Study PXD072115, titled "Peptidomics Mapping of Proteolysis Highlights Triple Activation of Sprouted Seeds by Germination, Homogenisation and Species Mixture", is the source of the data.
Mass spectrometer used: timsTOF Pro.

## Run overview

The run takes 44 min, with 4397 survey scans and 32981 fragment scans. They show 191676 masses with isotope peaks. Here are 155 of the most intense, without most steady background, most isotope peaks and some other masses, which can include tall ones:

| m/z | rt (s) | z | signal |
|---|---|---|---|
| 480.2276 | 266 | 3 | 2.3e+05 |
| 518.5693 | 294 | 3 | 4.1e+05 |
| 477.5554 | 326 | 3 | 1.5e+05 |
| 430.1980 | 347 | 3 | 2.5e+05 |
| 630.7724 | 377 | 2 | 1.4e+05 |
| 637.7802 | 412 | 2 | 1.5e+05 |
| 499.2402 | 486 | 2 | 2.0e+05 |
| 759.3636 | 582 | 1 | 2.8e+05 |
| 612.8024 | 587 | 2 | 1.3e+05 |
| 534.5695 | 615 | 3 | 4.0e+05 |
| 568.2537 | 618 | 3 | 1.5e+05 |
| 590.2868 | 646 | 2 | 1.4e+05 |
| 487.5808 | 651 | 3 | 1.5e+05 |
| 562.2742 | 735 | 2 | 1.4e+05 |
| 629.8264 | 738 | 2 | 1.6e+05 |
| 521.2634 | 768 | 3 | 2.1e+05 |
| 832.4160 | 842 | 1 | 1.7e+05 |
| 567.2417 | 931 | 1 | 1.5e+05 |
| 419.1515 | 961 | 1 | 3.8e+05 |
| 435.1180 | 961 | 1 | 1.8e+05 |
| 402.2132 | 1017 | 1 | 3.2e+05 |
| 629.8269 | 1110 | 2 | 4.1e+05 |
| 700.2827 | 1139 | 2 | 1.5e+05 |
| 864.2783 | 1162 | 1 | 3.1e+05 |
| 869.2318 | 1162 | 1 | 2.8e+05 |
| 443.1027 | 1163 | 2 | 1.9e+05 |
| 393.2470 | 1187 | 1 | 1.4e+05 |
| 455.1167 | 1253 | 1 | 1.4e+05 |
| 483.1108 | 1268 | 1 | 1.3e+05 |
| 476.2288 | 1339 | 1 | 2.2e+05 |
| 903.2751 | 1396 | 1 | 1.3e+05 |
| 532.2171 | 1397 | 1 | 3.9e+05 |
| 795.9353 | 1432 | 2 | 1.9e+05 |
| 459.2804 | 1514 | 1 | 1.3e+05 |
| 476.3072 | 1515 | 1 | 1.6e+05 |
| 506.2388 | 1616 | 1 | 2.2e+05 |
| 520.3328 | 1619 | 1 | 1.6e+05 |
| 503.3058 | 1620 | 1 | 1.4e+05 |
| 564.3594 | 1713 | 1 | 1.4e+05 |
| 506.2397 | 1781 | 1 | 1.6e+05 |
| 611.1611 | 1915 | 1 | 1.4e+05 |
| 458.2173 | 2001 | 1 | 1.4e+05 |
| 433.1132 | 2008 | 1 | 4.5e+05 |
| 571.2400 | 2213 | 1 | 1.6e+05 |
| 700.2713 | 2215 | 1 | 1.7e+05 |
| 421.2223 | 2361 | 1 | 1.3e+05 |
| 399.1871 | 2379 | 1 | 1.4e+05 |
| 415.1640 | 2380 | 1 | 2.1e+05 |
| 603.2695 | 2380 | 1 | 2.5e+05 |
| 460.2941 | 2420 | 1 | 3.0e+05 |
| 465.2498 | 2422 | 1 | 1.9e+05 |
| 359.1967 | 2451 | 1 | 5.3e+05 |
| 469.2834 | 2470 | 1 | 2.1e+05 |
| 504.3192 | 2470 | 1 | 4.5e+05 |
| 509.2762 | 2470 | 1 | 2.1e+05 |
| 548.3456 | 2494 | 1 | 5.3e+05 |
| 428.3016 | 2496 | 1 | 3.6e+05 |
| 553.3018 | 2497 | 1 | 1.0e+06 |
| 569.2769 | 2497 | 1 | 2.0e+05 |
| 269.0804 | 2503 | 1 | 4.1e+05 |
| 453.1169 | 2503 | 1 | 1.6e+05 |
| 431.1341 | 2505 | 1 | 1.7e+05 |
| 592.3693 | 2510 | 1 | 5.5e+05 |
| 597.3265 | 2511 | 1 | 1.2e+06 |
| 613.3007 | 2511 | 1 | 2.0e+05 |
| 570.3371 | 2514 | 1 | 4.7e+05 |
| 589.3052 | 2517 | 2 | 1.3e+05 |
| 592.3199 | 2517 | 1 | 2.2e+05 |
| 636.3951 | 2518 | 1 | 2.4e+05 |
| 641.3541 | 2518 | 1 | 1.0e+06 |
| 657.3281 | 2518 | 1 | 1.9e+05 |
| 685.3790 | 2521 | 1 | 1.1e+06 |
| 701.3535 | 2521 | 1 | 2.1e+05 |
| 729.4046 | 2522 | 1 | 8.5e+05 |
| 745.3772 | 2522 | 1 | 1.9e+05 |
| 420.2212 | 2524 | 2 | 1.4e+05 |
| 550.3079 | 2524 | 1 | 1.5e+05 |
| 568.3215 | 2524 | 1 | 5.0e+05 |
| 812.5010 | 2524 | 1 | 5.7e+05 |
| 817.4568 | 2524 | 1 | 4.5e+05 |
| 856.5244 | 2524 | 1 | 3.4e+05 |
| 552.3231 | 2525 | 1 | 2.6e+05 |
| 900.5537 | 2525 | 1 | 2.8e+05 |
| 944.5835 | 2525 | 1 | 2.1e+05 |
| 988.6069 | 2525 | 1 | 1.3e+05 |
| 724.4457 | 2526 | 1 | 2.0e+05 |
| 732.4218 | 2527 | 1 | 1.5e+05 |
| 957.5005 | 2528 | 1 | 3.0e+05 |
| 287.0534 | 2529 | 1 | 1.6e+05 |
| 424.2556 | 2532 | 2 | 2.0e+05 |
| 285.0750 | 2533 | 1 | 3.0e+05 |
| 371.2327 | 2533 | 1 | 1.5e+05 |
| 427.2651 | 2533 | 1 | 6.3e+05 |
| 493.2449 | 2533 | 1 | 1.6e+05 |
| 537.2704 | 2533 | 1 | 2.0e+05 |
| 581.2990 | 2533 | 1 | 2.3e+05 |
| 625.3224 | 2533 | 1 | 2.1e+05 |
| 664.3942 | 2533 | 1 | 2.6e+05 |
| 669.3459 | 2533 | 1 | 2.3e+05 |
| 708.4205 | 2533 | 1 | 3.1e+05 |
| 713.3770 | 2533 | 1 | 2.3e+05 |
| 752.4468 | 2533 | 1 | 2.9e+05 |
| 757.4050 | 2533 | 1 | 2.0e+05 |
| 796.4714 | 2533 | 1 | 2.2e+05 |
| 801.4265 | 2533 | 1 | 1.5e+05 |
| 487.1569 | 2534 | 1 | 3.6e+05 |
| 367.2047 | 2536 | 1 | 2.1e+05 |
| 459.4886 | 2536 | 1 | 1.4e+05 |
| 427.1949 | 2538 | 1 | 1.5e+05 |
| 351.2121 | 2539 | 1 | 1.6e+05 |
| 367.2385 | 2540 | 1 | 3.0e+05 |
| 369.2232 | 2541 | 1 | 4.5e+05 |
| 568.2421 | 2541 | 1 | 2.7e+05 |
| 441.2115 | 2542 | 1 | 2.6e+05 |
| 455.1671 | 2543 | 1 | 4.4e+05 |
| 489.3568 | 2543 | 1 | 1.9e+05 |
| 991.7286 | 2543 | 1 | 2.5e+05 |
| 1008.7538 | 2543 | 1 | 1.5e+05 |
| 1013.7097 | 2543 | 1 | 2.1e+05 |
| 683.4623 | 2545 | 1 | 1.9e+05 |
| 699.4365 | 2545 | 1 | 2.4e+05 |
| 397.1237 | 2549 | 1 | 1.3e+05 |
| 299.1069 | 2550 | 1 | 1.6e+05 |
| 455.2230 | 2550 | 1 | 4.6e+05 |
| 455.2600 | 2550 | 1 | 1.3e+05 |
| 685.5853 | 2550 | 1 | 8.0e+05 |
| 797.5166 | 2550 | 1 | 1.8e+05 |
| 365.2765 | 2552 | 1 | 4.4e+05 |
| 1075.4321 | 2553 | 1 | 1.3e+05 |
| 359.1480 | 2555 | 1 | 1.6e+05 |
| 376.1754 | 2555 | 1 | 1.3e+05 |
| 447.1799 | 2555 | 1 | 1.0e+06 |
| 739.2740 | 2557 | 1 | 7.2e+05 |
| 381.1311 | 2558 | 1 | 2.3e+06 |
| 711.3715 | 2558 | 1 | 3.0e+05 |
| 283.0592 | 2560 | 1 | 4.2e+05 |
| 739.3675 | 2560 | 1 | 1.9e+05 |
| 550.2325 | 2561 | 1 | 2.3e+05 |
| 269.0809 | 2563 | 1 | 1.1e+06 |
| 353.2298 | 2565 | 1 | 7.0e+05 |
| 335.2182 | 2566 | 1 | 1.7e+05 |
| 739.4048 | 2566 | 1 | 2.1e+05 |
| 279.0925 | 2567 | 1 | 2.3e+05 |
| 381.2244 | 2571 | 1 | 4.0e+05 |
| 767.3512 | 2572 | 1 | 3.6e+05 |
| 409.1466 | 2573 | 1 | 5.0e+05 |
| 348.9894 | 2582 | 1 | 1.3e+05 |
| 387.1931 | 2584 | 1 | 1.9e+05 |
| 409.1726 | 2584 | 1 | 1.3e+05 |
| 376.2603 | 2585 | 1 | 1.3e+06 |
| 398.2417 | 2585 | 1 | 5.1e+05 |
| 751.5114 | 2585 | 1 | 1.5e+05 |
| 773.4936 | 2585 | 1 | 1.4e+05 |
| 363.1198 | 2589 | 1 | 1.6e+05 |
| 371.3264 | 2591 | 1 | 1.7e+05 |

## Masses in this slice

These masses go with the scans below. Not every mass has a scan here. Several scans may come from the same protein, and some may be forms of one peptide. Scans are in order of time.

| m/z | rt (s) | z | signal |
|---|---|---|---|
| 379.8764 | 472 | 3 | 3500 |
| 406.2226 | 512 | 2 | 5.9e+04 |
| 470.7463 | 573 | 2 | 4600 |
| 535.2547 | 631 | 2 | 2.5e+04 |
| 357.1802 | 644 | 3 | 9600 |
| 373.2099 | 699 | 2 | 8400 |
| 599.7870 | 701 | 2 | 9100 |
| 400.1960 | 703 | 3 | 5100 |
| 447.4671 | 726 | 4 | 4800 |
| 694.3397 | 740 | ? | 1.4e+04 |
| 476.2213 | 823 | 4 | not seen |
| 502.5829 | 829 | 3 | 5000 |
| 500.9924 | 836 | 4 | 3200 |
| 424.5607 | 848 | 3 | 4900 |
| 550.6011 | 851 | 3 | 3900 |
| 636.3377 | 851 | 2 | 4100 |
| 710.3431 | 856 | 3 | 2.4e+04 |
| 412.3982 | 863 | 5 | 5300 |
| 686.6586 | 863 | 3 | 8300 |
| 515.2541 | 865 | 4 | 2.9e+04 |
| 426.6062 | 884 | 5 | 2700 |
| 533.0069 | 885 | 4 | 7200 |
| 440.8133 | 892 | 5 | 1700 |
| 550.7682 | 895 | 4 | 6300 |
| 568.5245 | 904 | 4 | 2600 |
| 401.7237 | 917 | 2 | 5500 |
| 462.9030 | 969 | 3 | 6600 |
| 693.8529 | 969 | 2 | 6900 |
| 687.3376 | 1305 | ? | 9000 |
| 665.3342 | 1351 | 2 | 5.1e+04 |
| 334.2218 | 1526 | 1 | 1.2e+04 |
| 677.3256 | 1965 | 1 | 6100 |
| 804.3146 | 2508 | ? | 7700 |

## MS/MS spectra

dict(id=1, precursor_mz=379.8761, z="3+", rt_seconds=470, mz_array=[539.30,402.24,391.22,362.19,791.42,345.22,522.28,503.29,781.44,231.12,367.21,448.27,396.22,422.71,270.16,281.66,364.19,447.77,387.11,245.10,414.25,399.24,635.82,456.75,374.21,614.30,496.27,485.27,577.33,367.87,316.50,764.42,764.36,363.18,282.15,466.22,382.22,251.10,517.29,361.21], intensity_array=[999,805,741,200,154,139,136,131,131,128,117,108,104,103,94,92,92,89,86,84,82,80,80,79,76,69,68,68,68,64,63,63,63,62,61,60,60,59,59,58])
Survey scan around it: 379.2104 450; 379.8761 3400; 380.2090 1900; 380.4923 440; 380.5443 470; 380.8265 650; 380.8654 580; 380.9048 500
Marked peaks: [(345.22, "y_3"), (402.24, "y_4"), (539.30, "y_5"), (270.16, "y_5^2"), (781.44, "y_8"), (391.22, "y_8^2"), (522.28, "y_5-17"), (764.42, "y_8-17"), (503.29, "y_10-18^2")]
Proposed peptide: NEIGGKHGIGR (confidence 99%)

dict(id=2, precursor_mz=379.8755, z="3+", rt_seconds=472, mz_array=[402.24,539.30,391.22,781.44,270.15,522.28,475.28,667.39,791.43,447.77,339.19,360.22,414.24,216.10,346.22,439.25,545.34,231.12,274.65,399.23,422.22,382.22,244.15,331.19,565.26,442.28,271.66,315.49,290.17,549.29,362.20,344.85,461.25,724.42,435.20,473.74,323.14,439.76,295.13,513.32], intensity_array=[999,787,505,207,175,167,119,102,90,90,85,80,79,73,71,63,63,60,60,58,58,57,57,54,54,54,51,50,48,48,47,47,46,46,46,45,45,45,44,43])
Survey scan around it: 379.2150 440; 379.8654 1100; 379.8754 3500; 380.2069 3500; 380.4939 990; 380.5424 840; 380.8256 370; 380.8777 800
Same precursor as scan 1 and at about the same time. Recurring here: that scan's y_4, y_5, y_5^2, y_8 and y_8^2.
Marked peaks: [(402.24, "y_4"), (539.30, "y_5"), (270.15, "y_5^2"), (667.39, "y_6"), (724.42, "y_7"), (781.44, "y_8"), (391.22, "y_8^2"), (447.77, "y_9^2"), (522.28, "y_5-17"), (439.25, "y_9-17^2"), (473.74, "b_10-17^2"), (216.10, "a_2")]
Proposed peptide: NEIGGKHGIGR (confidence 99%)

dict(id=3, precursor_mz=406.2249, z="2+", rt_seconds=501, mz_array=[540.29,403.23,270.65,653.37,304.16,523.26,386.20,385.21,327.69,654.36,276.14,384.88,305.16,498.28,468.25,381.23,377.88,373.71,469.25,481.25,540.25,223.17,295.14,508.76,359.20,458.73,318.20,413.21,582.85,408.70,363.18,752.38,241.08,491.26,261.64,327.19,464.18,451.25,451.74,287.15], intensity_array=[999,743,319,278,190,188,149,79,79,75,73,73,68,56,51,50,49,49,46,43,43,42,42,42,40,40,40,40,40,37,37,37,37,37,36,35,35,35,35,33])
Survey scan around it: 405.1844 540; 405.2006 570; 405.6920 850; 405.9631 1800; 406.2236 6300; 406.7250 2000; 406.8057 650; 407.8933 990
Marked peaks: [(304.16, "y_2"), (403.23, "y_3"), (540.29, "y_4"), (270.65, "y_4^2"), (653.37, "y_5"), (327.19, "y_5^2"), (386.20, "y_3-17"), (523.26, "y_4-17"), (261.64, "y_4-18^2")]
Proposed peptide: GTIHVER (confidence 99%)

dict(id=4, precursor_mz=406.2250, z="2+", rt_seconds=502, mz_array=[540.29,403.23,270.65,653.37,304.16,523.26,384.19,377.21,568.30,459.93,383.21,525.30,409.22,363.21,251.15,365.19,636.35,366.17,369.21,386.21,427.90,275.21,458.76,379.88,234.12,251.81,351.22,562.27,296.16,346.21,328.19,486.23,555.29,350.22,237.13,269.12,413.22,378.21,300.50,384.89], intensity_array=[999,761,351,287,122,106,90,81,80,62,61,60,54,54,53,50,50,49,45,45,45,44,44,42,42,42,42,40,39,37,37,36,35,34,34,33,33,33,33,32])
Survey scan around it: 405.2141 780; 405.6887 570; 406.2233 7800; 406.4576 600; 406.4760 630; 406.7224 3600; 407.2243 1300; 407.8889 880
Same precursor as scan 3 and at about the same time. The peaks in common include that scan's y_2, y_3, y_4, y_4^2 and y_5.
Marked peaks: [(304.16, "y_2"), (403.23, "y_3"), (540.29, "y_4"), (270.65, "y_4^2"), (653.37, "y_5"), (409.22, "b_4"), (386.21, "y_3-17"), (523.26, "y_4-17"), (636.35, "y_5-17"), (369.21, "y_6-17^2"), (237.13, "int(HV)"), (251.15, "int(IH)"), (350.22, "int(IHV)"), (366.17, "int(HVE)")]
Proposed peptide: GTIHVER (confidence 99%)

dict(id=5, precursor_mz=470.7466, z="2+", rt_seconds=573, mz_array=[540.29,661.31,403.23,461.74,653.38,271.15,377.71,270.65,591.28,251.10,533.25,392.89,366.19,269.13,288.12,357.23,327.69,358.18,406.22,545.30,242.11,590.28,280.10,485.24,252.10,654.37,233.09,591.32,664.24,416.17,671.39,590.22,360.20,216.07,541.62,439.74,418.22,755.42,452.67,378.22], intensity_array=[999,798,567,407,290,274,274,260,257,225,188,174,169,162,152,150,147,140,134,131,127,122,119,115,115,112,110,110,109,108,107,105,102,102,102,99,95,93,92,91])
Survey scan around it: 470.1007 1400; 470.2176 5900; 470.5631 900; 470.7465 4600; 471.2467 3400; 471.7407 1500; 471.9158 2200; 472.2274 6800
Compared with scan 4, the neutral mass is about 129.04 Da heavier. Shared peaks include scan 4's y_3, y_4, y_4^2 and y_5.
Marked peaks: [(403.23, "y_3"), (540.29, "y_4"), (270.65, "y_4^2"), (653.38, "y_5"), (377.71, "y_6^2"), (406.22, "y_7^2"), (288.12, "b_3"), (461.74, "p-18^2")]
Proposed peptide: EGTIHVER (confidence 99%)

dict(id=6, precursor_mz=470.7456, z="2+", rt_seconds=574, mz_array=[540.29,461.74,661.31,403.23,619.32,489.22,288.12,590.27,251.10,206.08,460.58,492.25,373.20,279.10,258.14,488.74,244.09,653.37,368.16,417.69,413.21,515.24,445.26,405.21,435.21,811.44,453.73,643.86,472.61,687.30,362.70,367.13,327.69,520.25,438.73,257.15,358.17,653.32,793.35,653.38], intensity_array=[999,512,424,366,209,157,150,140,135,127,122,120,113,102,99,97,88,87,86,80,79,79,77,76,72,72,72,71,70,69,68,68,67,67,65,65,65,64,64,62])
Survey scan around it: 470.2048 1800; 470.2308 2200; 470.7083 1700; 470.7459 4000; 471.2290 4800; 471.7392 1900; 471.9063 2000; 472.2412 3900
Same precursor as scan 5 and at about the same time. Recurring here: that scan's b_3, y_3, y_4 and y_5.
Marked peaks: [(403.23, "y_3"), (540.29, "y_4"), (653.38, "y_5"), (811.44, "y_7"), (288.12, "b_3"), (520.25, "b_5-18"), (619.32, "b_6-18"), (461.74, "p-18^2")]
Proposed peptide: EGTIHVER (confidence 99%)

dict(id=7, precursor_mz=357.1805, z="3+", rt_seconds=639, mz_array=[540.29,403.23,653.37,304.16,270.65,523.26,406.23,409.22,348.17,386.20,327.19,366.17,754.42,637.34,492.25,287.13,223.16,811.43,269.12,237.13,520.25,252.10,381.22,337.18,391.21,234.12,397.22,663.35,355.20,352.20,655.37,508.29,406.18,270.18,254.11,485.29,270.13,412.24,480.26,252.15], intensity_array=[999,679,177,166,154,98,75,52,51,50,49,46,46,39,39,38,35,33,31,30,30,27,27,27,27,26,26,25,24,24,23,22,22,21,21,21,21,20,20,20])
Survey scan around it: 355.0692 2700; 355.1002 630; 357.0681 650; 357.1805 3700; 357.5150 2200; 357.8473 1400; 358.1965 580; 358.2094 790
Against scan 5, this peptide measures about 129.04 Da heavier. The peaks in common include scan 5's y_3, y_4, y_4^2, y_5 and y_7^2.
Marked peaks: [(304.16, "y_2"), (403.23, "y_3"), (540.29, "y_4"), (270.65, "y_4^2"), (653.37, "y_5"), (327.19, "y_5^2"), (754.42, "y_6"), (406.23, "y_7^2"), (287.13, "y_2-17"), (386.20, "y_3-17"), (523.26, "y_4-17"), (397.22, "y_7-18^2"), (237.13, "int(HV)"), (348.17, "int(HVE-18)"), (352.20, "int(TIH)"), (366.17, "int(HVE)"), (409.22, "int(GTIH)")]
Proposed peptide: EEGTIHVER (confidence 99%)

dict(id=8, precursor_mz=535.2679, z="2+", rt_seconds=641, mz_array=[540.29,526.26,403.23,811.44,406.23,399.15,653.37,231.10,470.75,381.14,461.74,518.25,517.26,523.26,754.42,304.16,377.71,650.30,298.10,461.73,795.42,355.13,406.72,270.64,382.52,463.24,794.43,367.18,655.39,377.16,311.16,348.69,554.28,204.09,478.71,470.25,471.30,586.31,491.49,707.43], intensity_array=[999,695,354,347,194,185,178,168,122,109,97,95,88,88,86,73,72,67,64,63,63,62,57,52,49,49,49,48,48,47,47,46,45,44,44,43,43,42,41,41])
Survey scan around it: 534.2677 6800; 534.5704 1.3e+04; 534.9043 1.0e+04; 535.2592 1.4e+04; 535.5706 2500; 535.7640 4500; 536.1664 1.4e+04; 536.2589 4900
The same neutral mass as scan 7, at another charge and at about the same time. The peaks in common include that scan's y_2, y_3, y_4, y_5, y_6 and y_7^2.
Marked peaks: [(304.16, "y_2"), (403.23, "y_3"), (540.29, "y_4"), (653.37, "y_5"), (754.42, "y_6"), (377.71, "y_6^2"), (811.44, "y_7"), (406.23, "y_7^2"), (470.75, "y_8^2"), (523.26, "y_4-17"), (794.43, "y_7-17"), (461.74, "y_8-18^2"), (298.10, "b_3-18"), (399.15, "b_4-18"), (231.10, "a_2"), (526.26, "p-18^2")]
Proposed peptide: EEGTIHVER (confidence 99%)

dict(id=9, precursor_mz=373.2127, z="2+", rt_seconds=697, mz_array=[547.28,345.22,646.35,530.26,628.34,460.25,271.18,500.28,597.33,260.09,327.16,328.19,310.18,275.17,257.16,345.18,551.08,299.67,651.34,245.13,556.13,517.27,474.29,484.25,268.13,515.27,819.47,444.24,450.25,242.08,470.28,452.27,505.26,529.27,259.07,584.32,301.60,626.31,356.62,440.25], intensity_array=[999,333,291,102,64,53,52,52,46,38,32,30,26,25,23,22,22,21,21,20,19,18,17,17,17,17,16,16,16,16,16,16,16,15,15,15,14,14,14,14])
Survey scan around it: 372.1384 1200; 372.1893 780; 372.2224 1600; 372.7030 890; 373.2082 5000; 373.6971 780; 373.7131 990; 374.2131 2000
Marked peaks: [(345.22, "y_3"), (460.25, "y_4"), (547.28, "y_5"), (646.35, "y_6"), (271.18, "y_2-17"), (328.19, "y_3-17"), (529.27, "y_5-18"), (530.26, "y_5-17"), (628.34, "y_6-18"), (242.08, "int(SDG-18)"), (260.09, "int(SDG)")]
Proposed peptide: VVSDGLR (confidence 99%)

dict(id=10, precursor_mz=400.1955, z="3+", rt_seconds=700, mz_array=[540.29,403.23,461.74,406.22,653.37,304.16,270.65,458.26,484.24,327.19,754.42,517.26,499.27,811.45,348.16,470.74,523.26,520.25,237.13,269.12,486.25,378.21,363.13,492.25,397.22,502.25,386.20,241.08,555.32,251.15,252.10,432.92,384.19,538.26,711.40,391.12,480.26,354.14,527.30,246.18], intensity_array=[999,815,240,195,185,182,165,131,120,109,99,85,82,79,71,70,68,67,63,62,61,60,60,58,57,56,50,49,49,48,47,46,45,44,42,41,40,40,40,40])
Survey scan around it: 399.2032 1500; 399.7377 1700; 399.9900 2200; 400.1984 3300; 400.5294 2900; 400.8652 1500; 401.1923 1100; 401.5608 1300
Relative to scan 8, this peptide measures about 129.04 Da heavier. Recurring here: scan 8's y_2, y_3, y_4, y_5, y_6, y_7, y_7^2 and y_8^2.
Marked peaks: [(304.16, "y_2"), (403.23, "y_3"), (540.29, "y_4"), (270.65, "y_4^2"), (653.37, "y_5"), (327.19, "y_5^2"), (754.42, "y_6"), (811.45, "y_7"), (406.22, "y_7^2"), (470.74, "y_8^2"), (386.20, "y_3-17"), (523.26, "y_4-17"), (397.22, "y_7-18^2"), (461.74, "y_8-18^2"), (241.08, "b_2-18"), (237.13, "int(HV)"), (251.15, "int(IH)")]
Proposed peptide: EEEGTIHVER (confidence 99%)

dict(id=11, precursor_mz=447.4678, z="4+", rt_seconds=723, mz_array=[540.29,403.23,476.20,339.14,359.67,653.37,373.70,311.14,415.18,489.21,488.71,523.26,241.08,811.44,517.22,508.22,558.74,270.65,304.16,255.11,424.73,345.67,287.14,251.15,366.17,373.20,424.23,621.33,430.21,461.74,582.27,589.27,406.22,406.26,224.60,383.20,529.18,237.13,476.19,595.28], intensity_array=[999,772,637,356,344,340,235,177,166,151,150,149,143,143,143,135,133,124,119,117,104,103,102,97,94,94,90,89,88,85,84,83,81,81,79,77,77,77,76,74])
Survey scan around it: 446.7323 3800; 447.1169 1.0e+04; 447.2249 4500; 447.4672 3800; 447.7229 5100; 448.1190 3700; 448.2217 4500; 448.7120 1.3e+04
Compared with scan 10, the neutral mass is about 588.28 Da heavier. The peaks in common include scan 10's y_2, y_3, y_4, y_4^2, y_5, y_7 and y_7^2.
Marked peaks: [(304.16, "y_2"), (403.23, "y_3"), (540.29, "y_4"), (270.65, "y_4^2"), (653.37, "y_5"), (811.44, "y_7"), (406.22, "y_7^2"), (339.14, "b_4"), (476.20, "b_5"), (359.67, "b_7^2"), (488.71, "b_9^2"), (517.22, "b_10^2"), (287.14, "y_2-17"), (523.26, "y_4-17"), (461.74, "y_8-18^2"), (415.18, "b_8-18^2"), (508.22, "b_10-18^2"), (558.74, "b_11-18^2"), (311.14, "a_4"), (251.15, "int(HL)"), (489.21, "b_9^2+i")]
Proposed peptide: HSGGHLEEEGTIHVER (confidence 99%)

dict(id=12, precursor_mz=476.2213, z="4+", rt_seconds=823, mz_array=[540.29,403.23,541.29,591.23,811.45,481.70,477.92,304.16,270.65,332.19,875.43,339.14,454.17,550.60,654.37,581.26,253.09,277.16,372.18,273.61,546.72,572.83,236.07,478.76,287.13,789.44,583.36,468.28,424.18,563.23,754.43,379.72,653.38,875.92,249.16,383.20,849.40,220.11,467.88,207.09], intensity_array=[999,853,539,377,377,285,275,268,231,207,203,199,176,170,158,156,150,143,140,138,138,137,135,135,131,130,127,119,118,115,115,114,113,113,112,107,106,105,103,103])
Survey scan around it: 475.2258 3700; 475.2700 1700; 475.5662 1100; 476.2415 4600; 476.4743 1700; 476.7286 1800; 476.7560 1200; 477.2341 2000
Compared with scan 11, this peptide measures about 115.01 Da heavier. Shared peaks include scan 11's y_2, y_3, y_4, y_4^2, y_5 and y_7. Moved by the same mass: that scan's b_5 to 591.23 (b_6 here).
Marked peaks: [(304.16, "y_2"), (403.23, "y_3"), (540.29, "y_4"), (270.65, "y_4^2"), (653.38, "y_5"), (754.43, "y_6"), (811.45, "y_7"), (550.60, "y_15^3"), (253.09, "b_2"), (454.17, "b_5"), (591.23, "b_6"), (481.70, "b_9^2"), (287.13, "y_2-17"), (563.23, "a_6"), (339.14, "int(HSGG)"), (372.18, "int(LEE)")]
Proposed peptide: DHSGGHLEEEGTIHVER (confidence 99%)

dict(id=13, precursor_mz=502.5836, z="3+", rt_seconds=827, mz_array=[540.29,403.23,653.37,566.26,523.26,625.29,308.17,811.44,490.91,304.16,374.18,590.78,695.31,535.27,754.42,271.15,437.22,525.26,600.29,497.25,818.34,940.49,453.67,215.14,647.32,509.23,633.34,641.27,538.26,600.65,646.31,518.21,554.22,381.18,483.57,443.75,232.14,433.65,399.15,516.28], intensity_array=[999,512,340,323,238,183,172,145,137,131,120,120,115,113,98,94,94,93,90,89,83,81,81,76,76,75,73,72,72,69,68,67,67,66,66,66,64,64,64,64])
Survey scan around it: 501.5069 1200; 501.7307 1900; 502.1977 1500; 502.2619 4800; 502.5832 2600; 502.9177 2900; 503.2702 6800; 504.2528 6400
Against scan 11, the neutral mass is about 281.11 Da lighter. Recurring here: that scan's y_2, y_3, y_4, y_5 and y_7.
Marked peaks: [(304.16, "y_2"), (403.23, "y_3"), (540.29, "y_4"), (653.37, "y_5"), (754.42, "y_6"), (811.44, "y_7"), (940.49, "y_8"), (535.27, "y_9^2"), (483.57, "y_12^3"), (308.17, "b_3"), (437.22, "b_4"), (566.26, "b_5"), (695.31, "b_6"), (523.26, "y_4-17"), (590.78, "y_10-18^2"), (647.32, "y_11-18^2"), (538.26, "a_5"), (215.14, "int(TI)"), (509.23, "int(HLEE)")]
Proposed peptide: GHLEEEGTIHVER (confidence 99%)

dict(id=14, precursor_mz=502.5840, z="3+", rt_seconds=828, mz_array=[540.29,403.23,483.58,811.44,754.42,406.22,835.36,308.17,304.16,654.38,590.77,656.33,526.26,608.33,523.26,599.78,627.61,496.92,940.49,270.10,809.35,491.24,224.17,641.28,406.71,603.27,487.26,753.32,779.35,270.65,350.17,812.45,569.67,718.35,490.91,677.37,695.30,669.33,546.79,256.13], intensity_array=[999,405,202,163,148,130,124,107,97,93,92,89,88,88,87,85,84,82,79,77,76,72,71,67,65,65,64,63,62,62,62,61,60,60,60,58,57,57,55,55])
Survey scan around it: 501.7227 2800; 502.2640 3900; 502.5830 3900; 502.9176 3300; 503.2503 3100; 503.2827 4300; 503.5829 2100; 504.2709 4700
The same precursor as scan 13 and at about the same time. Shared peaks include scan 13's b_6, y_2, y_3, y_4, y_6, y_7, y_8 and y_12^3.
Marked peaks: [(304.16, "y_2"), (403.23, "y_3"), (540.29, "y_4"), (270.65, "y_4^2"), (754.42, "y_6"), (811.44, "y_7"), (406.22, "y_7^2"), (940.49, "y_8"), (599.78, "y_10^2"), (656.33, "y_11^2"), (483.58, "y_12^3"), (308.17, "b_3"), (695.30, "b_6"), (523.26, "y_4-17"), (526.26, "y_9-18^2"), (590.77, "y_10-18^2"), (835.36, "b_8-18"), (496.92, "p-17^3")]
Proposed peptide: GHLEEEGTIHVER (confidence 99%)

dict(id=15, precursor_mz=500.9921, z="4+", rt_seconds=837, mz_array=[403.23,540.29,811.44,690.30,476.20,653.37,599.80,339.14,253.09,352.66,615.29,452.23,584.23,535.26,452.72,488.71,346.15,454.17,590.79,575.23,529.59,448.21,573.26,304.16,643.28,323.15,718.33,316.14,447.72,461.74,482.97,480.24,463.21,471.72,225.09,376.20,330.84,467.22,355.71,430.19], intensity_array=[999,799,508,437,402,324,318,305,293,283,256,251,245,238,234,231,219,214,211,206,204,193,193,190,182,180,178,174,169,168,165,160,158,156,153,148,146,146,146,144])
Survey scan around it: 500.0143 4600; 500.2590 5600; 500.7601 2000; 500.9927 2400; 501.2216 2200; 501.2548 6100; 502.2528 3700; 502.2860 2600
Compared with scan 12, the neutral mass is about 99.08 Da heavier. Shared peaks include scan 12's y_2, y_3, y_4, y_5 and y_7. Moved by the same mass: that scan's b_6 to 690.30 (b_7 here).
Marked peaks: [(304.16, "y_2"), (403.23, "y_3"), (540.29, "y_4"), (653.37, "y_5"), (811.44, "y_7"), (535.26, "y_9^2"), (599.80, "y_10^2"), (690.30, "b_7"), (461.74, "y_8-18^2"), (590.79, "y_10-18^2"), (339.14, "int(HSGG)")]
Proposed peptide: VDHSGGHLEEEGTIHVER (confidence 90%)

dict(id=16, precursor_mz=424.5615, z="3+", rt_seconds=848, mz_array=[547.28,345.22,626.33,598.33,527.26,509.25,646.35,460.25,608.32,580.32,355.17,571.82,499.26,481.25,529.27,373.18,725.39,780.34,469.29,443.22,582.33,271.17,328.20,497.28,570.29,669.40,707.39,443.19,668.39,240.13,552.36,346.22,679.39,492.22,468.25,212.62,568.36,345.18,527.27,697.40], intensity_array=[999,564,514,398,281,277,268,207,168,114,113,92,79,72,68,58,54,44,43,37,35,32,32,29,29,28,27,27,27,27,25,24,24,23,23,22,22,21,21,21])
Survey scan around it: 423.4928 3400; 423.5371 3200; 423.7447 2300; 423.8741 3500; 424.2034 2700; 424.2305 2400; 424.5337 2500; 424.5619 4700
Compared with scan 9, the neutral mass is about 526.25 Da heavier. Shared peaks include that scan's y_3, y_4, y_5 and y_6.
Marked peaks: [(345.22, "y_3"), (460.25, "y_4"), (547.28, "y_5"), (646.35, "y_6"), (571.82, "y_11^2"), (373.18, "b_3"), (527.26, "b_5"), (626.33, "b_6"), (725.39, "b_7"), (271.17, "y_2-17"), (328.20, "y_3-17"), (443.22, "y_4-17"), (529.27, "y_5-18"), (355.17, "b_3-18"), (509.25, "b_5-18"), (608.32, "b_6-18"), (707.39, "b_7-18"), (499.26, "a_5"), (598.33, "a_6"), (697.40, "a_7")]
Proposed peptide: ESRPGVVSDGLR (confidence 99%)

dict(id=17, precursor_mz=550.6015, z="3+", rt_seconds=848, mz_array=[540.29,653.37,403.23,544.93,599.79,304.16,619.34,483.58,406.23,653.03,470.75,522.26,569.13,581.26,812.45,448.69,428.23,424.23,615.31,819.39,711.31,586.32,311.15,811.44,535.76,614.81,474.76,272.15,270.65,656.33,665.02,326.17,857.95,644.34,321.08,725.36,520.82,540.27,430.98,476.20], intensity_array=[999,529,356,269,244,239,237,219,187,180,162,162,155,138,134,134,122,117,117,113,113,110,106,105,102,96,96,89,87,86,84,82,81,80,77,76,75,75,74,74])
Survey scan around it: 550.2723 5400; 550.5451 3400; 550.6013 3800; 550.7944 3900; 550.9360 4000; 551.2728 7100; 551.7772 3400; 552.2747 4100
Against scan 11, the neutral mass is about 137.06 Da lighter. Recurring here: scan 11's y_2, y_3, y_4, y_4^2, y_5, y_7 and y_7^2. Moved by the same mass, divided by the ion's charge: scan 11's b_10^2 to 448.69 (b_9^2 here).
Marked peaks: [(304.16, "y_2"), (403.23, "y_3"), (540.29, "y_4"), (270.65, "y_4^2"), (653.37, "y_5"), (811.44, "y_7"), (406.23, "y_7^2"), (470.75, "y_8^2"), (599.79, "y_10^2"), (656.33, "y_11^2"), (483.58, "y_12^3"), (581.26, "b_6"), (448.69, "b_9^2"), (544.93, "p-17^3")]
Proposed peptide: SGGHLEEEGTIHVER (confidence 99%)

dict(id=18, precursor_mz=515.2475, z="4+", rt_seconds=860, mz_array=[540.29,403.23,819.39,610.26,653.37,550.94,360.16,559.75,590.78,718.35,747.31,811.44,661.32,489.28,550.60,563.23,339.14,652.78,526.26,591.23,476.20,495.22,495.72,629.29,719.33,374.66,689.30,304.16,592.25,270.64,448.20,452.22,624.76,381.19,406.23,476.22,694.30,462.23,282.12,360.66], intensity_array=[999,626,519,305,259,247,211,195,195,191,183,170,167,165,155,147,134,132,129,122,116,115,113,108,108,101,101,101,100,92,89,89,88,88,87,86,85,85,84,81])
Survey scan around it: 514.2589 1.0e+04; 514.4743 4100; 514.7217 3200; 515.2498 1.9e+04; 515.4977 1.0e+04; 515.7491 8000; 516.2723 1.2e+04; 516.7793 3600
Relative to scan 15, the neutral mass is about 57.02 Da heavier. The peaks in common include that scan's y_2, y_3, y_4, y_5 and y_7. Shifted by that mass: that scan's b_7 to 747.31 (b_8 here).
Marked peaks: [(304.16, "y_2"), (403.23, "y_3"), (540.29, "y_4"), (270.64, "y_4^2"), (653.37, "y_5"), (811.44, "y_7"), (406.23, "y_7^2"), (550.60, "y_15^3"), (476.22, "y_17^4"), (610.26, "b_7"), (747.31, "b_8"), (495.22, "b_10^2"), (559.75, "b_11^2"), (652.78, "b_13^2"), (462.23, "y_8-17^2"), (526.26, "y_9-18^2"), (590.78, "y_10-18^2"), (592.25, "b_7-18"), (694.30, "b_14-18^2"), (719.33, "a_8"), (339.14, "int(HSGG)")]
Proposed peptide: GVDHSGGHLEEEGTIHVER (confidence 99%)

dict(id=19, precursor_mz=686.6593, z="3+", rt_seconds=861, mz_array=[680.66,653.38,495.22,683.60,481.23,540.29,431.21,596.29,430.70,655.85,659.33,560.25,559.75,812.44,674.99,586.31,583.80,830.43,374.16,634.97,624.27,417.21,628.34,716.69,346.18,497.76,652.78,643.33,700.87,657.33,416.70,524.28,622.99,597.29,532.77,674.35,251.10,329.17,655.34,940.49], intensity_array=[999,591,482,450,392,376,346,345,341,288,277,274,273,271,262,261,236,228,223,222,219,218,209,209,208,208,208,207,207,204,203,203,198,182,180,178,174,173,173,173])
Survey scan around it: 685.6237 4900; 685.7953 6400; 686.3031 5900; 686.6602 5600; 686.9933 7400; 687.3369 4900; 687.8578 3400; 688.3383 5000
The same neutral mass as scan 18, at another charge and at about the same time. Shared peaks include that scan's b_10^2, b_11^2, b_13^2, y_4 and y_5.
Marked peaks: [(540.29, "y_4"), (653.38, "y_5"), (940.49, "y_8"), (596.29, "y_16^3"), (374.16, "b_8^2"), (430.70, "b_9^2"), (495.22, "b_10^2"), (559.75, "b_11^2"), (624.27, "b_12^2"), (652.78, "b_13^2"), (680.66, "p-18^3"), (431.21, "b_9^2+i"), (560.25, "b_11^2+i")]
Proposed peptide: GVDHSGGHLEEEGTIHVER (confidence 90%)

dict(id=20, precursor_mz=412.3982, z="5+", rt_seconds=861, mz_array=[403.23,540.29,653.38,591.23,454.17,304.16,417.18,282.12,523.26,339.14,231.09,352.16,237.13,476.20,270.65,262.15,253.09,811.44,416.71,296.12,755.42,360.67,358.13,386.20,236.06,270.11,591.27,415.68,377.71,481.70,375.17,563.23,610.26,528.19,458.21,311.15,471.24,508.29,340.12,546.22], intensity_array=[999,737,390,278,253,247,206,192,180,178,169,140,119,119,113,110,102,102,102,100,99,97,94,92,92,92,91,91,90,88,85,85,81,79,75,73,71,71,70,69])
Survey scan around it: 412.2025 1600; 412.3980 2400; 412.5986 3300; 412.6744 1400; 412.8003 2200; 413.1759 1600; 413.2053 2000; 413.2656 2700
The same neutral mass as scan 18, in a different charge state and at about the same time. The peaks in common include scan 18's b_7, y_2, y_3, y_4, y_4^2, y_5 and y_7.
Marked peaks: [(304.16, "y_2"), (403.23, "y_3"), (540.29, "y_4"), (270.65, "y_4^2"), (653.38, "y_5"), (377.71, "y_6^2"), (811.44, "y_7"), (610.26, "b_7"), (386.20, "y_3-17"), (523.26, "y_4-17"), (591.27, "y_10-17^2"), (237.13, "int(HV)"), (282.12, "int(HSG)"), (339.14, "int(HSGG)"), (340.12, "int(DHS)"), (352.16, "int(VDH)")]
Proposed peptide: GVDHSGGHLEEEGTIHVER (confidence 90%)

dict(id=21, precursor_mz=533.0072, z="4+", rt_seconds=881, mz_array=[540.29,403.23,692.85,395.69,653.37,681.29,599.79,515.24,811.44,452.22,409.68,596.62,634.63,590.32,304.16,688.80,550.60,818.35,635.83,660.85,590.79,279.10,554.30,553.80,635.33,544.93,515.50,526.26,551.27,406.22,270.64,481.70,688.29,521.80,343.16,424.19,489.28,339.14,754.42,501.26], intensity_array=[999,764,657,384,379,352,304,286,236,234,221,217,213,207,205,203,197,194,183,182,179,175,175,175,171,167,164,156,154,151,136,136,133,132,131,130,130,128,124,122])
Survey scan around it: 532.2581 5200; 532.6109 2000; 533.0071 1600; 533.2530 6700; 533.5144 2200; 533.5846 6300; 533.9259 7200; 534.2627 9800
Relative to scan 18, this peptide measures about 71.04 Da heavier. Shared peaks include that scan's y_2, y_3, y_4, y_4^2, y_5, y_7, y_7^2 and y_15^3. Shifted by that mass, divided by the ion's charge: that scan's b_7 to 681.29 (b_8 here), b_8 to 818.35 (b_9 here), b_13^2 to 688.29 (b_14^2 here).
Marked peaks: [(304.16, "y_2"), (403.23, "y_3"), (540.29, "y_4"), (270.64, "y_4^2"), (653.37, "y_5"), (754.42, "y_6"), (811.44, "y_7"), (406.22, "y_7^2"), (599.79, "y_10^2"), (550.60, "y_15^3"), (634.63, "y_17^3"), (515.24, "y_19^4"), (343.16, "b_4"), (681.29, "b_8"), (818.35, "b_9"), (409.68, "b_9^2"), (688.29, "b_14^2"), (526.26, "y_9-18^2"), (590.79, "y_10-18^2"), (339.14, "int(HSGG)"), (515.50, "y_19^4+i"), (688.80, "b_14^2+i")]
Proposed peptide: AGVDHSGGHLEEEGTIHVER (confidence 99%)

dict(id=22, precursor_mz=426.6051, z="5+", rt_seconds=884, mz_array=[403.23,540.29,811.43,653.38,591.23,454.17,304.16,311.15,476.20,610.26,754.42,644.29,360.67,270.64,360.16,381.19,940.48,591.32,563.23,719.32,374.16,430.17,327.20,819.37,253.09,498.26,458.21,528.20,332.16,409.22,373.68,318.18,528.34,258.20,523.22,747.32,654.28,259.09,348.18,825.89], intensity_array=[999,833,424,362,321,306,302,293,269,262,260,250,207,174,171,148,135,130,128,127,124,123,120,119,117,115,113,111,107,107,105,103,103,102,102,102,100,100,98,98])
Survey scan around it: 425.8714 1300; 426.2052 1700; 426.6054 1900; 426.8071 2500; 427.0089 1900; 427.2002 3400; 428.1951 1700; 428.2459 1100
The same neutral mass as scan 21, in a different charge state and at about the same time. The peaks in common include that scan's y_2, y_3, y_4, y_4^2, y_5, y_6 and y_7.
Marked peaks: [(304.16, "y_2"), (403.23, "y_3"), (540.29, "y_4"), (270.64, "y_4^2"), (653.38, "y_5"), (754.42, "y_6"), (811.43, "y_7"), (940.48, "y_8"), (311.15, "b_10^3"), (318.18, "y_5-18^2"), (253.09, "int(DH)"), (259.09, "int(EE)")]
Proposed peptide: AGVDHSGGHLEEEGTIHVER (confidence 90%)

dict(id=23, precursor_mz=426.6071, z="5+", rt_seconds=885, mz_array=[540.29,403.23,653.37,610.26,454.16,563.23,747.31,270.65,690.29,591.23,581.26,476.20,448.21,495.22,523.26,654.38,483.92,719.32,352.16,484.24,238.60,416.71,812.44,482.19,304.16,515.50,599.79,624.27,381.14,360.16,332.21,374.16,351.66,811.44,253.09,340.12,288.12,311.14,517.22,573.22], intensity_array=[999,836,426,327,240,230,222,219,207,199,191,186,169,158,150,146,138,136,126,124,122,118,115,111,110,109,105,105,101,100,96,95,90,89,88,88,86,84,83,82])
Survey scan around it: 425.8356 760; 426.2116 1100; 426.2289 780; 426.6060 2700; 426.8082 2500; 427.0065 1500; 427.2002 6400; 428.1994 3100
The same neutral mass as scan 21, in a different charge state and at about the same time. Recurring here: that scan's y_2, y_3, y_4, y_4^2, y_5, y_7 and y_10^2.
Marked peaks: [(304.16, "y_2"), (403.23, "y_3"), (540.29, "y_4"), (270.65, "y_4^2"), (653.37, "y_5"), (811.44, "y_7"), (599.79, "y_10^2"), (624.27, "b_7"), (523.26, "y_4-17"), (253.09, "int(DH)"), (288.12, "int(EGT)"), (340.12, "int(DHS)"), (352.16, "int(VDH)")]
Proposed peptide: AGVDHSGGHLEEEGTIHVER (confidence 90%)

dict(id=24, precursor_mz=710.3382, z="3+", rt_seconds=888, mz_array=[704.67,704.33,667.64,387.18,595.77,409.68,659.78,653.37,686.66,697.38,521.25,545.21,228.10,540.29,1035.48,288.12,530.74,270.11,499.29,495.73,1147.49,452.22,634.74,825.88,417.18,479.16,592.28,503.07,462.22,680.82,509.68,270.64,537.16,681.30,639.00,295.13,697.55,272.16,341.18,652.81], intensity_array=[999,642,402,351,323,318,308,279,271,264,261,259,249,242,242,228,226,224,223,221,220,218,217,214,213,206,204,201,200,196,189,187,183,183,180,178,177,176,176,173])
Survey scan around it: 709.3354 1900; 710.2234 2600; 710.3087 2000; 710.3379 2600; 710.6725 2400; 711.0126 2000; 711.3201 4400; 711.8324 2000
The same neutral mass as scan 22, in a different charge state and at about the same time. The peaks in common include scan 22's y_4, y_4^2 and y_5.
Marked peaks: [(540.29, "y_4"), (270.64, "y_4^2"), (653.37, "y_5"), (686.66, "y_19^3"), (681.30, "b_8"), (409.68, "b_9^2"), (530.74, "b_11^2"), (659.78, "b_13^2"), (462.22, "y_8-17^2"), (704.33, "p-18^3"), (704.67, "p-17^3")]
Proposed peptide: AGVDHSGGHLEEEGTIHVER (confidence 90%)

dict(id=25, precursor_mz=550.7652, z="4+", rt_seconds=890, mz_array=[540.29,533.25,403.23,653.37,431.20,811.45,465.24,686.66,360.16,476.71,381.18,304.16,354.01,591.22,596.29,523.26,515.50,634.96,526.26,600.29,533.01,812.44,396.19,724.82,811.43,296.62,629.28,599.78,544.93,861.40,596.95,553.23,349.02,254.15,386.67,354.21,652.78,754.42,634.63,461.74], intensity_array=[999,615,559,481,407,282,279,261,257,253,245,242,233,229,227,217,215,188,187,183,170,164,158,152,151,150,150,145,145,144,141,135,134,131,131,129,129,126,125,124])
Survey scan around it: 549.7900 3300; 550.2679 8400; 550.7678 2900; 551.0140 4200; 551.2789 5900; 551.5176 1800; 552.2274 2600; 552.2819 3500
Compared with scan 21, this peptide measures about 71.03 Da heavier. The peaks in common include scan 21's y_2, y_3, y_4, y_5, y_6, y_10^2 and y_17^3.
Marked peaks: [(304.16, "y_2"), (403.23, "y_3"), (540.29, "y_4"), (653.37, "y_5"), (754.42, "y_6"), (599.78, "y_10^2"), (596.29, "y_16^3"), (634.63, "y_17^3"), (686.66, "y_19^3"), (523.26, "y_4-17"), (461.74, "y_8-18^2"), (526.26, "y_9-18^2"), (396.19, "b_5-18"), (533.25, "b_6-18"), (600.29, "y_10^2+i"), (634.96, "y_17^3+i")]
Proposed peptide: AAGVDHSGGHLEEEGTIHVER (confidence 99%)

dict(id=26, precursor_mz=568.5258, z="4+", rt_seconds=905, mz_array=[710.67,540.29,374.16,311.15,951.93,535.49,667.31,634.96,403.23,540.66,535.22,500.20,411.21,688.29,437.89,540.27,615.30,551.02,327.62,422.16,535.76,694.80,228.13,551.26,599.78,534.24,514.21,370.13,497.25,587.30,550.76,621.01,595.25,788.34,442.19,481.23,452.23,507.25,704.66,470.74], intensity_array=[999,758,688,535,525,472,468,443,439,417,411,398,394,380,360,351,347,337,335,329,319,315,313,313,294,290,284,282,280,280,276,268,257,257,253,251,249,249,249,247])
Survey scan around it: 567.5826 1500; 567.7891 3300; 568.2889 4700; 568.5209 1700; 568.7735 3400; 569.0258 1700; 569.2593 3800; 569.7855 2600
Against scan 25, the neutral mass is about 71.04 Da heavier. Shared peaks include scan 25's y_3, y_4 and y_10^2.
Marked peaks: [(403.23, "y_3"), (540.29, "y_4"), (470.74, "y_8^2"), (599.78, "y_10^2"), (437.89, "y_11^3"), (550.76, "y_21^4"), (551.02, "y_21^4+i"), (551.26, "y_21^4+2i")]
Proposed peptide: AAAGVDHSGGHLEEEGTIHVER (confidence 60%)

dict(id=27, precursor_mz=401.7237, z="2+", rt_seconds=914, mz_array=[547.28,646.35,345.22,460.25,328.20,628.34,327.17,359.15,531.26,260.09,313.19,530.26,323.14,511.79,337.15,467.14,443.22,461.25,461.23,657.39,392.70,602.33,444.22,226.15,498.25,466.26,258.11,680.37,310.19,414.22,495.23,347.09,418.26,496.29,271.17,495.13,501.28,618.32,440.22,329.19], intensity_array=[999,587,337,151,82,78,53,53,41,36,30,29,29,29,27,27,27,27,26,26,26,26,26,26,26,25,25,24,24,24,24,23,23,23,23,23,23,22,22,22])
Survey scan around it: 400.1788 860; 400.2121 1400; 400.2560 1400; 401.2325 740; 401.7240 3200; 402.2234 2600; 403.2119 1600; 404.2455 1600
Compared with scan 9, this peptide measures about 57.02 Da heavier. The peaks in common include that scan's y_3, y_4, y_5 and y_6.
Marked peaks: [(345.22, "y_3"), (460.25, "y_4"), (547.28, "y_5"), (646.35, "y_6"), (628.34, "b_7"), (271.17, "y_2-17"), (328.20, "y_3-17"), (443.22, "y_4-17"), (530.26, "y_5-17"), (260.09, "int(SDG)"), (359.15, "int(VSDG)")]
Proposed peptide: GVVSDGLR (confidence 99%)

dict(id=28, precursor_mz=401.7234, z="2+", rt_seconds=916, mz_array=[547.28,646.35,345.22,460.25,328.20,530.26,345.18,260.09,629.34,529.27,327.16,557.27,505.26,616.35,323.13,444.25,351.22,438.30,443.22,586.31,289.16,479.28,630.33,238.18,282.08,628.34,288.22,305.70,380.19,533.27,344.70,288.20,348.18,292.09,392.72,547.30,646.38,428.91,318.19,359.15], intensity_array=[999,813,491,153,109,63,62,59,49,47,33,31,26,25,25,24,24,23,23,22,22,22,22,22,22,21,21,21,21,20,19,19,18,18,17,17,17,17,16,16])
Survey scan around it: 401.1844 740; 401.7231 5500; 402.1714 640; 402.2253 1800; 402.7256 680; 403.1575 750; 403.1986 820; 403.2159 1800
Same precursor as scan 27 and at about the same time. The peaks in common include scan 27's y_3, y_4, y_5 and y_6.
Marked peaks: [(288.20, "y_2"), (345.22, "y_3"), (460.25, "y_4"), (547.28, "y_5"), (646.35, "y_6"), (328.20, "y_3-17"), (443.22, "y_4-17"), (529.27, "y_5-18"), (530.26, "y_5-17"), (392.72, "p-18^2"), (260.09, "int(SDG)"), (359.15, "int(VSDG)")]
Proposed peptide: GVVSDGLR (confidence 99%)

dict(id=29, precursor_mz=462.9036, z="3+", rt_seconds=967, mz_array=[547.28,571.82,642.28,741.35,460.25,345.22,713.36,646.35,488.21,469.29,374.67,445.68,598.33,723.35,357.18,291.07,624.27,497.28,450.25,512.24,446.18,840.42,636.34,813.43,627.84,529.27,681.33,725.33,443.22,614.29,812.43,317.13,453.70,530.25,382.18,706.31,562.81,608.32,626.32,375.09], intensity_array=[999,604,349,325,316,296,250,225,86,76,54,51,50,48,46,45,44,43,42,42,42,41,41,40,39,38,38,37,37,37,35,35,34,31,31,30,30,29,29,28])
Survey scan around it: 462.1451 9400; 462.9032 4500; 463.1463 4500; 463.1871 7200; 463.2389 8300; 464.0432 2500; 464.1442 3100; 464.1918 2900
Against scan 16, the neutral mass is about 115.03 Da heavier. Recurring here: that scan's y_3, y_4, y_5, y_6 and y_11^2. Shifted by that mass: scan 16's b_3 to 488.21 (b_4 here), b_5 to 642.28 (b_6 here), b_6 to 741.35 (b_7 here), b_7 to 840.42 (b_8 here).
Marked peaks: [(345.22, "y_3"), (460.25, "y_4"), (547.28, "y_5"), (646.35, "y_6"), (450.25, "y_9^2"), (571.82, "y_11^2"), (488.21, "b_4"), (642.28, "b_6"), (741.35, "b_7"), (840.42, "b_8"), (443.22, "y_4-17"), (529.27, "y_5-18"), (530.25, "y_5-17"), (562.81, "y_11-18^2"), (624.27, "b_6-18"), (723.35, "b_7-18"), (713.36, "a_7")]
Proposed peptide: DESRPGVVSDGLR (confidence 99%)

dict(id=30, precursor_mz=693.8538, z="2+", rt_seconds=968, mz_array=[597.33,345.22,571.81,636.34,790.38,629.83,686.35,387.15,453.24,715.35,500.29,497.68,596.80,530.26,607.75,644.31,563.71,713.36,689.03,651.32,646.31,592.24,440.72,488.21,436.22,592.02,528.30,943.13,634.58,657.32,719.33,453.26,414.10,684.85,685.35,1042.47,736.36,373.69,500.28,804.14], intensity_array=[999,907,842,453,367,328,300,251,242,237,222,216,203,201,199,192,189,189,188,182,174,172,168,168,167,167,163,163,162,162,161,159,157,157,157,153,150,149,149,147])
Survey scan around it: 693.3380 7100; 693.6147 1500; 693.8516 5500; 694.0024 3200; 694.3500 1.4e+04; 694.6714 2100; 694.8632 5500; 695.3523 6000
The same neutral mass as scan 29, at another charge and at about the same time. Recurring here: scan 29's b_4, y_3 and y_11^2.
Marked peaks: [(345.22, "y_3"), (528.30, "y_10^2"), (571.81, "y_11^2"), (636.34, "y_12^2"), (488.21, "b_4"), (1042.47, "b_10"), (530.26, "y_5-17"), (684.85, "p-18^2"), (685.35, "p-18^2+i")]
Proposed peptide: DESRPGVVSDGLR (confidence 90%)

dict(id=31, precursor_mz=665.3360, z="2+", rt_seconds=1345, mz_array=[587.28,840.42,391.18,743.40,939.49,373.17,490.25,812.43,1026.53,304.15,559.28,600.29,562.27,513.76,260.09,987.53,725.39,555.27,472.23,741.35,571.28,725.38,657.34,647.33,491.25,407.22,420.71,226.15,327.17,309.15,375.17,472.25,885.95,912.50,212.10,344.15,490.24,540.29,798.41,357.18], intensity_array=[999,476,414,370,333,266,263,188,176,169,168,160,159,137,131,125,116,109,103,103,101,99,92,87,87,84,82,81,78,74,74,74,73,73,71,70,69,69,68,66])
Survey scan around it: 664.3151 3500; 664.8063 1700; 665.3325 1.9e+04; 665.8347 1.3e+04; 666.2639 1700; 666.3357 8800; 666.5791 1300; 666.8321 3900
Marked peaks: [(304.15, "y_3"), (391.18, "y_4"), (490.25, "y_5"), (743.40, "y_8"), (344.15, "b_3"), (587.28, "b_5"), (741.35, "b_7"), (840.42, "b_8"), (420.71, "b_8^2"), (939.49, "b_9"), (1026.53, "b_10"), (513.76, "b_10^2"), (571.28, "b_11^2"), (373.17, "y_4-18"), (472.23, "y_5-18"), (725.38, "y_8-18"), (562.27, "b_11-18^2"), (559.28, "a_5"), (812.43, "a_8"), (260.09, "int(SDG)"), (555.27, "int(PGVVSD)")]
Proposed peptide: VDESRPGVVSDGL (confidence 99%)

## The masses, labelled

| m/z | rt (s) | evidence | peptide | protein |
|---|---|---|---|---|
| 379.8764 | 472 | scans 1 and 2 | NEIGGKHGIGR | argininosuccinate synthase (A0A1S2Z6B6) |
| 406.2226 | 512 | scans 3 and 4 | GTIHVER | Late embryogenesis abundant protein At3g53040 (A0A1S3E2A8) |
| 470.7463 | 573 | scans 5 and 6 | EGTIHVER | Late embryogenesis abundant protein At3g53040 (A0A1S3E2A8) |
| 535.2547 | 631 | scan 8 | EEGTIHVER | Late embryogenesis abundant protein At3g53040 (A0A1S3E2A8) |
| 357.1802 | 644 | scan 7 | EEGTIHVER | Late embryogenesis abundant protein At3g53040 (A0A1S3E2A8) |
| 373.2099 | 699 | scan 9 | VVSDGLR | Late embryogenesis abundant protein At3g53040 (A0A1S3E2A8) |
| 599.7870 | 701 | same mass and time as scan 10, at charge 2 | EEEGTIHVER | Late embryogenesis abundant protein At3g53040 (A0A1S3E2A8) |
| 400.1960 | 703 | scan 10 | EEEGTIHVER | Late embryogenesis abundant protein At3g53040 (A0A1S3E2A8) |
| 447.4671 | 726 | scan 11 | HSGGHLEEEGTIHVER | Late embryogenesis abundant protein At3g53040 (A0A1S3E2A8) |
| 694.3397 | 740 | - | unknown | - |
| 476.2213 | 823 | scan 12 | DHSGGHLEEEGTIHVER | Late embryogenesis abundant protein At3g53040 (A0A1S3E2A8) |
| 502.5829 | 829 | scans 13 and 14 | GHLEEEGTIHVER | Late embryogenesis abundant protein At3g53040 (A0A1S3E2A8) |
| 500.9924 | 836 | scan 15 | VDHSGGHLEEEGTIHVER | Late embryogenesis abundant protein At3g53040 (A0A1S3E2A8) |
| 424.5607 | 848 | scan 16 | ESRPGVVSDGLR | Late embryogenesis abundant protein At3g53040 (A0A1S3E2A8) |
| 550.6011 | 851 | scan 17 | SGGHLEEEGTIHVER | Late embryogenesis abundant protein At3g53040 (A0A1S3E2A8) |
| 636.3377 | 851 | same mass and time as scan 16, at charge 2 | ESRPGVVSDGLR | Late embryogenesis abundant protein At3g53040 (A0A1S3E2A8) |
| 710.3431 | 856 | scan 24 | AGVDHSGGHLEEEGTIHVER | Late embryogenesis abundant protein At3g53040 (A0A1S3E2A8) |
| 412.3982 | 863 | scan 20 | GVDHSGGHLEEEGTIHVER | Late embryogenesis abundant protein At3g53040 (A0A1S3E2A8) |
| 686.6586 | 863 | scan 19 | GVDHSGGHLEEEGTIHVER | Late embryogenesis abundant protein At3g53040 (A0A1S3E2A8) |
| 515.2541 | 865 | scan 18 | GVDHSGGHLEEEGTIHVER | Late embryogenesis abundant protein At3g53040 (A0A1S3E2A8) |
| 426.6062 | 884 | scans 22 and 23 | AGVDHSGGHLEEEGTIHVER | Late embryogenesis abundant protein At3g53040 (A0A1S3E2A8) |
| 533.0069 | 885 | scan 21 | AGVDHSGGHLEEEGTIHVER | Late embryogenesis abundant protein At3g53040 (A0A1S3E2A8) |
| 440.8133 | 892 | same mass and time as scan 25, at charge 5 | AAGVDHSGGHLEEEGTIHVER | Late embryogenesis abundant protein At3g53040 (A0A1S3E2A8) |
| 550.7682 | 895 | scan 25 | AAGVDHSGGHLEEEGTIHVER | Late embryogenesis abundant protein At3g53040 (A0A1S3E2A8) |
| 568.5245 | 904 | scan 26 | AAAGVDHSGGHLEEEGTIHVER (uncertain) | Late embryogenesis abundant protein At3g53040 (A0A1S3E2A8), if the peptide is right |
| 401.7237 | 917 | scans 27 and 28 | GVVSDGLR | Late embryogenesis abundant protein At3g53040 (A0A1S3E2A8) |
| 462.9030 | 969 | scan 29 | DESRPGVVSDGLR | Late embryogenesis abundant protein At3g53040 (A0A1S3E2A8) |
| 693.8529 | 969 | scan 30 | DESRPGVVSDGLR | Late embryogenesis abundant protein At3g53040 (A0A1S3E2A8) |
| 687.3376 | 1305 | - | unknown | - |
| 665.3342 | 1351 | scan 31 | VDESRPGVVSDGL | Late embryogenesis abundant protein At3g53040 (A0A1S3E2A8) |
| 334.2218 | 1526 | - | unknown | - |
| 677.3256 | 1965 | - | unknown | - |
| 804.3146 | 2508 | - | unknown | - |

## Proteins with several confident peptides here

- Scans 3, 4, 5, 6, 7, 8, 9, 10, 11, 12, 13, 14, 15, 16, 17, 18, 19, 20, 21, 22, 23, 24, 25, 27, 28, 29, 30 and 31: 17 peptides of Late embryogenesis abundant protein At3g53040 (LOC101492177, A0A1S3E2A8). These scans cover residues 276-289 and 291-311 of its 316 residues. Scan 26 may belong here too.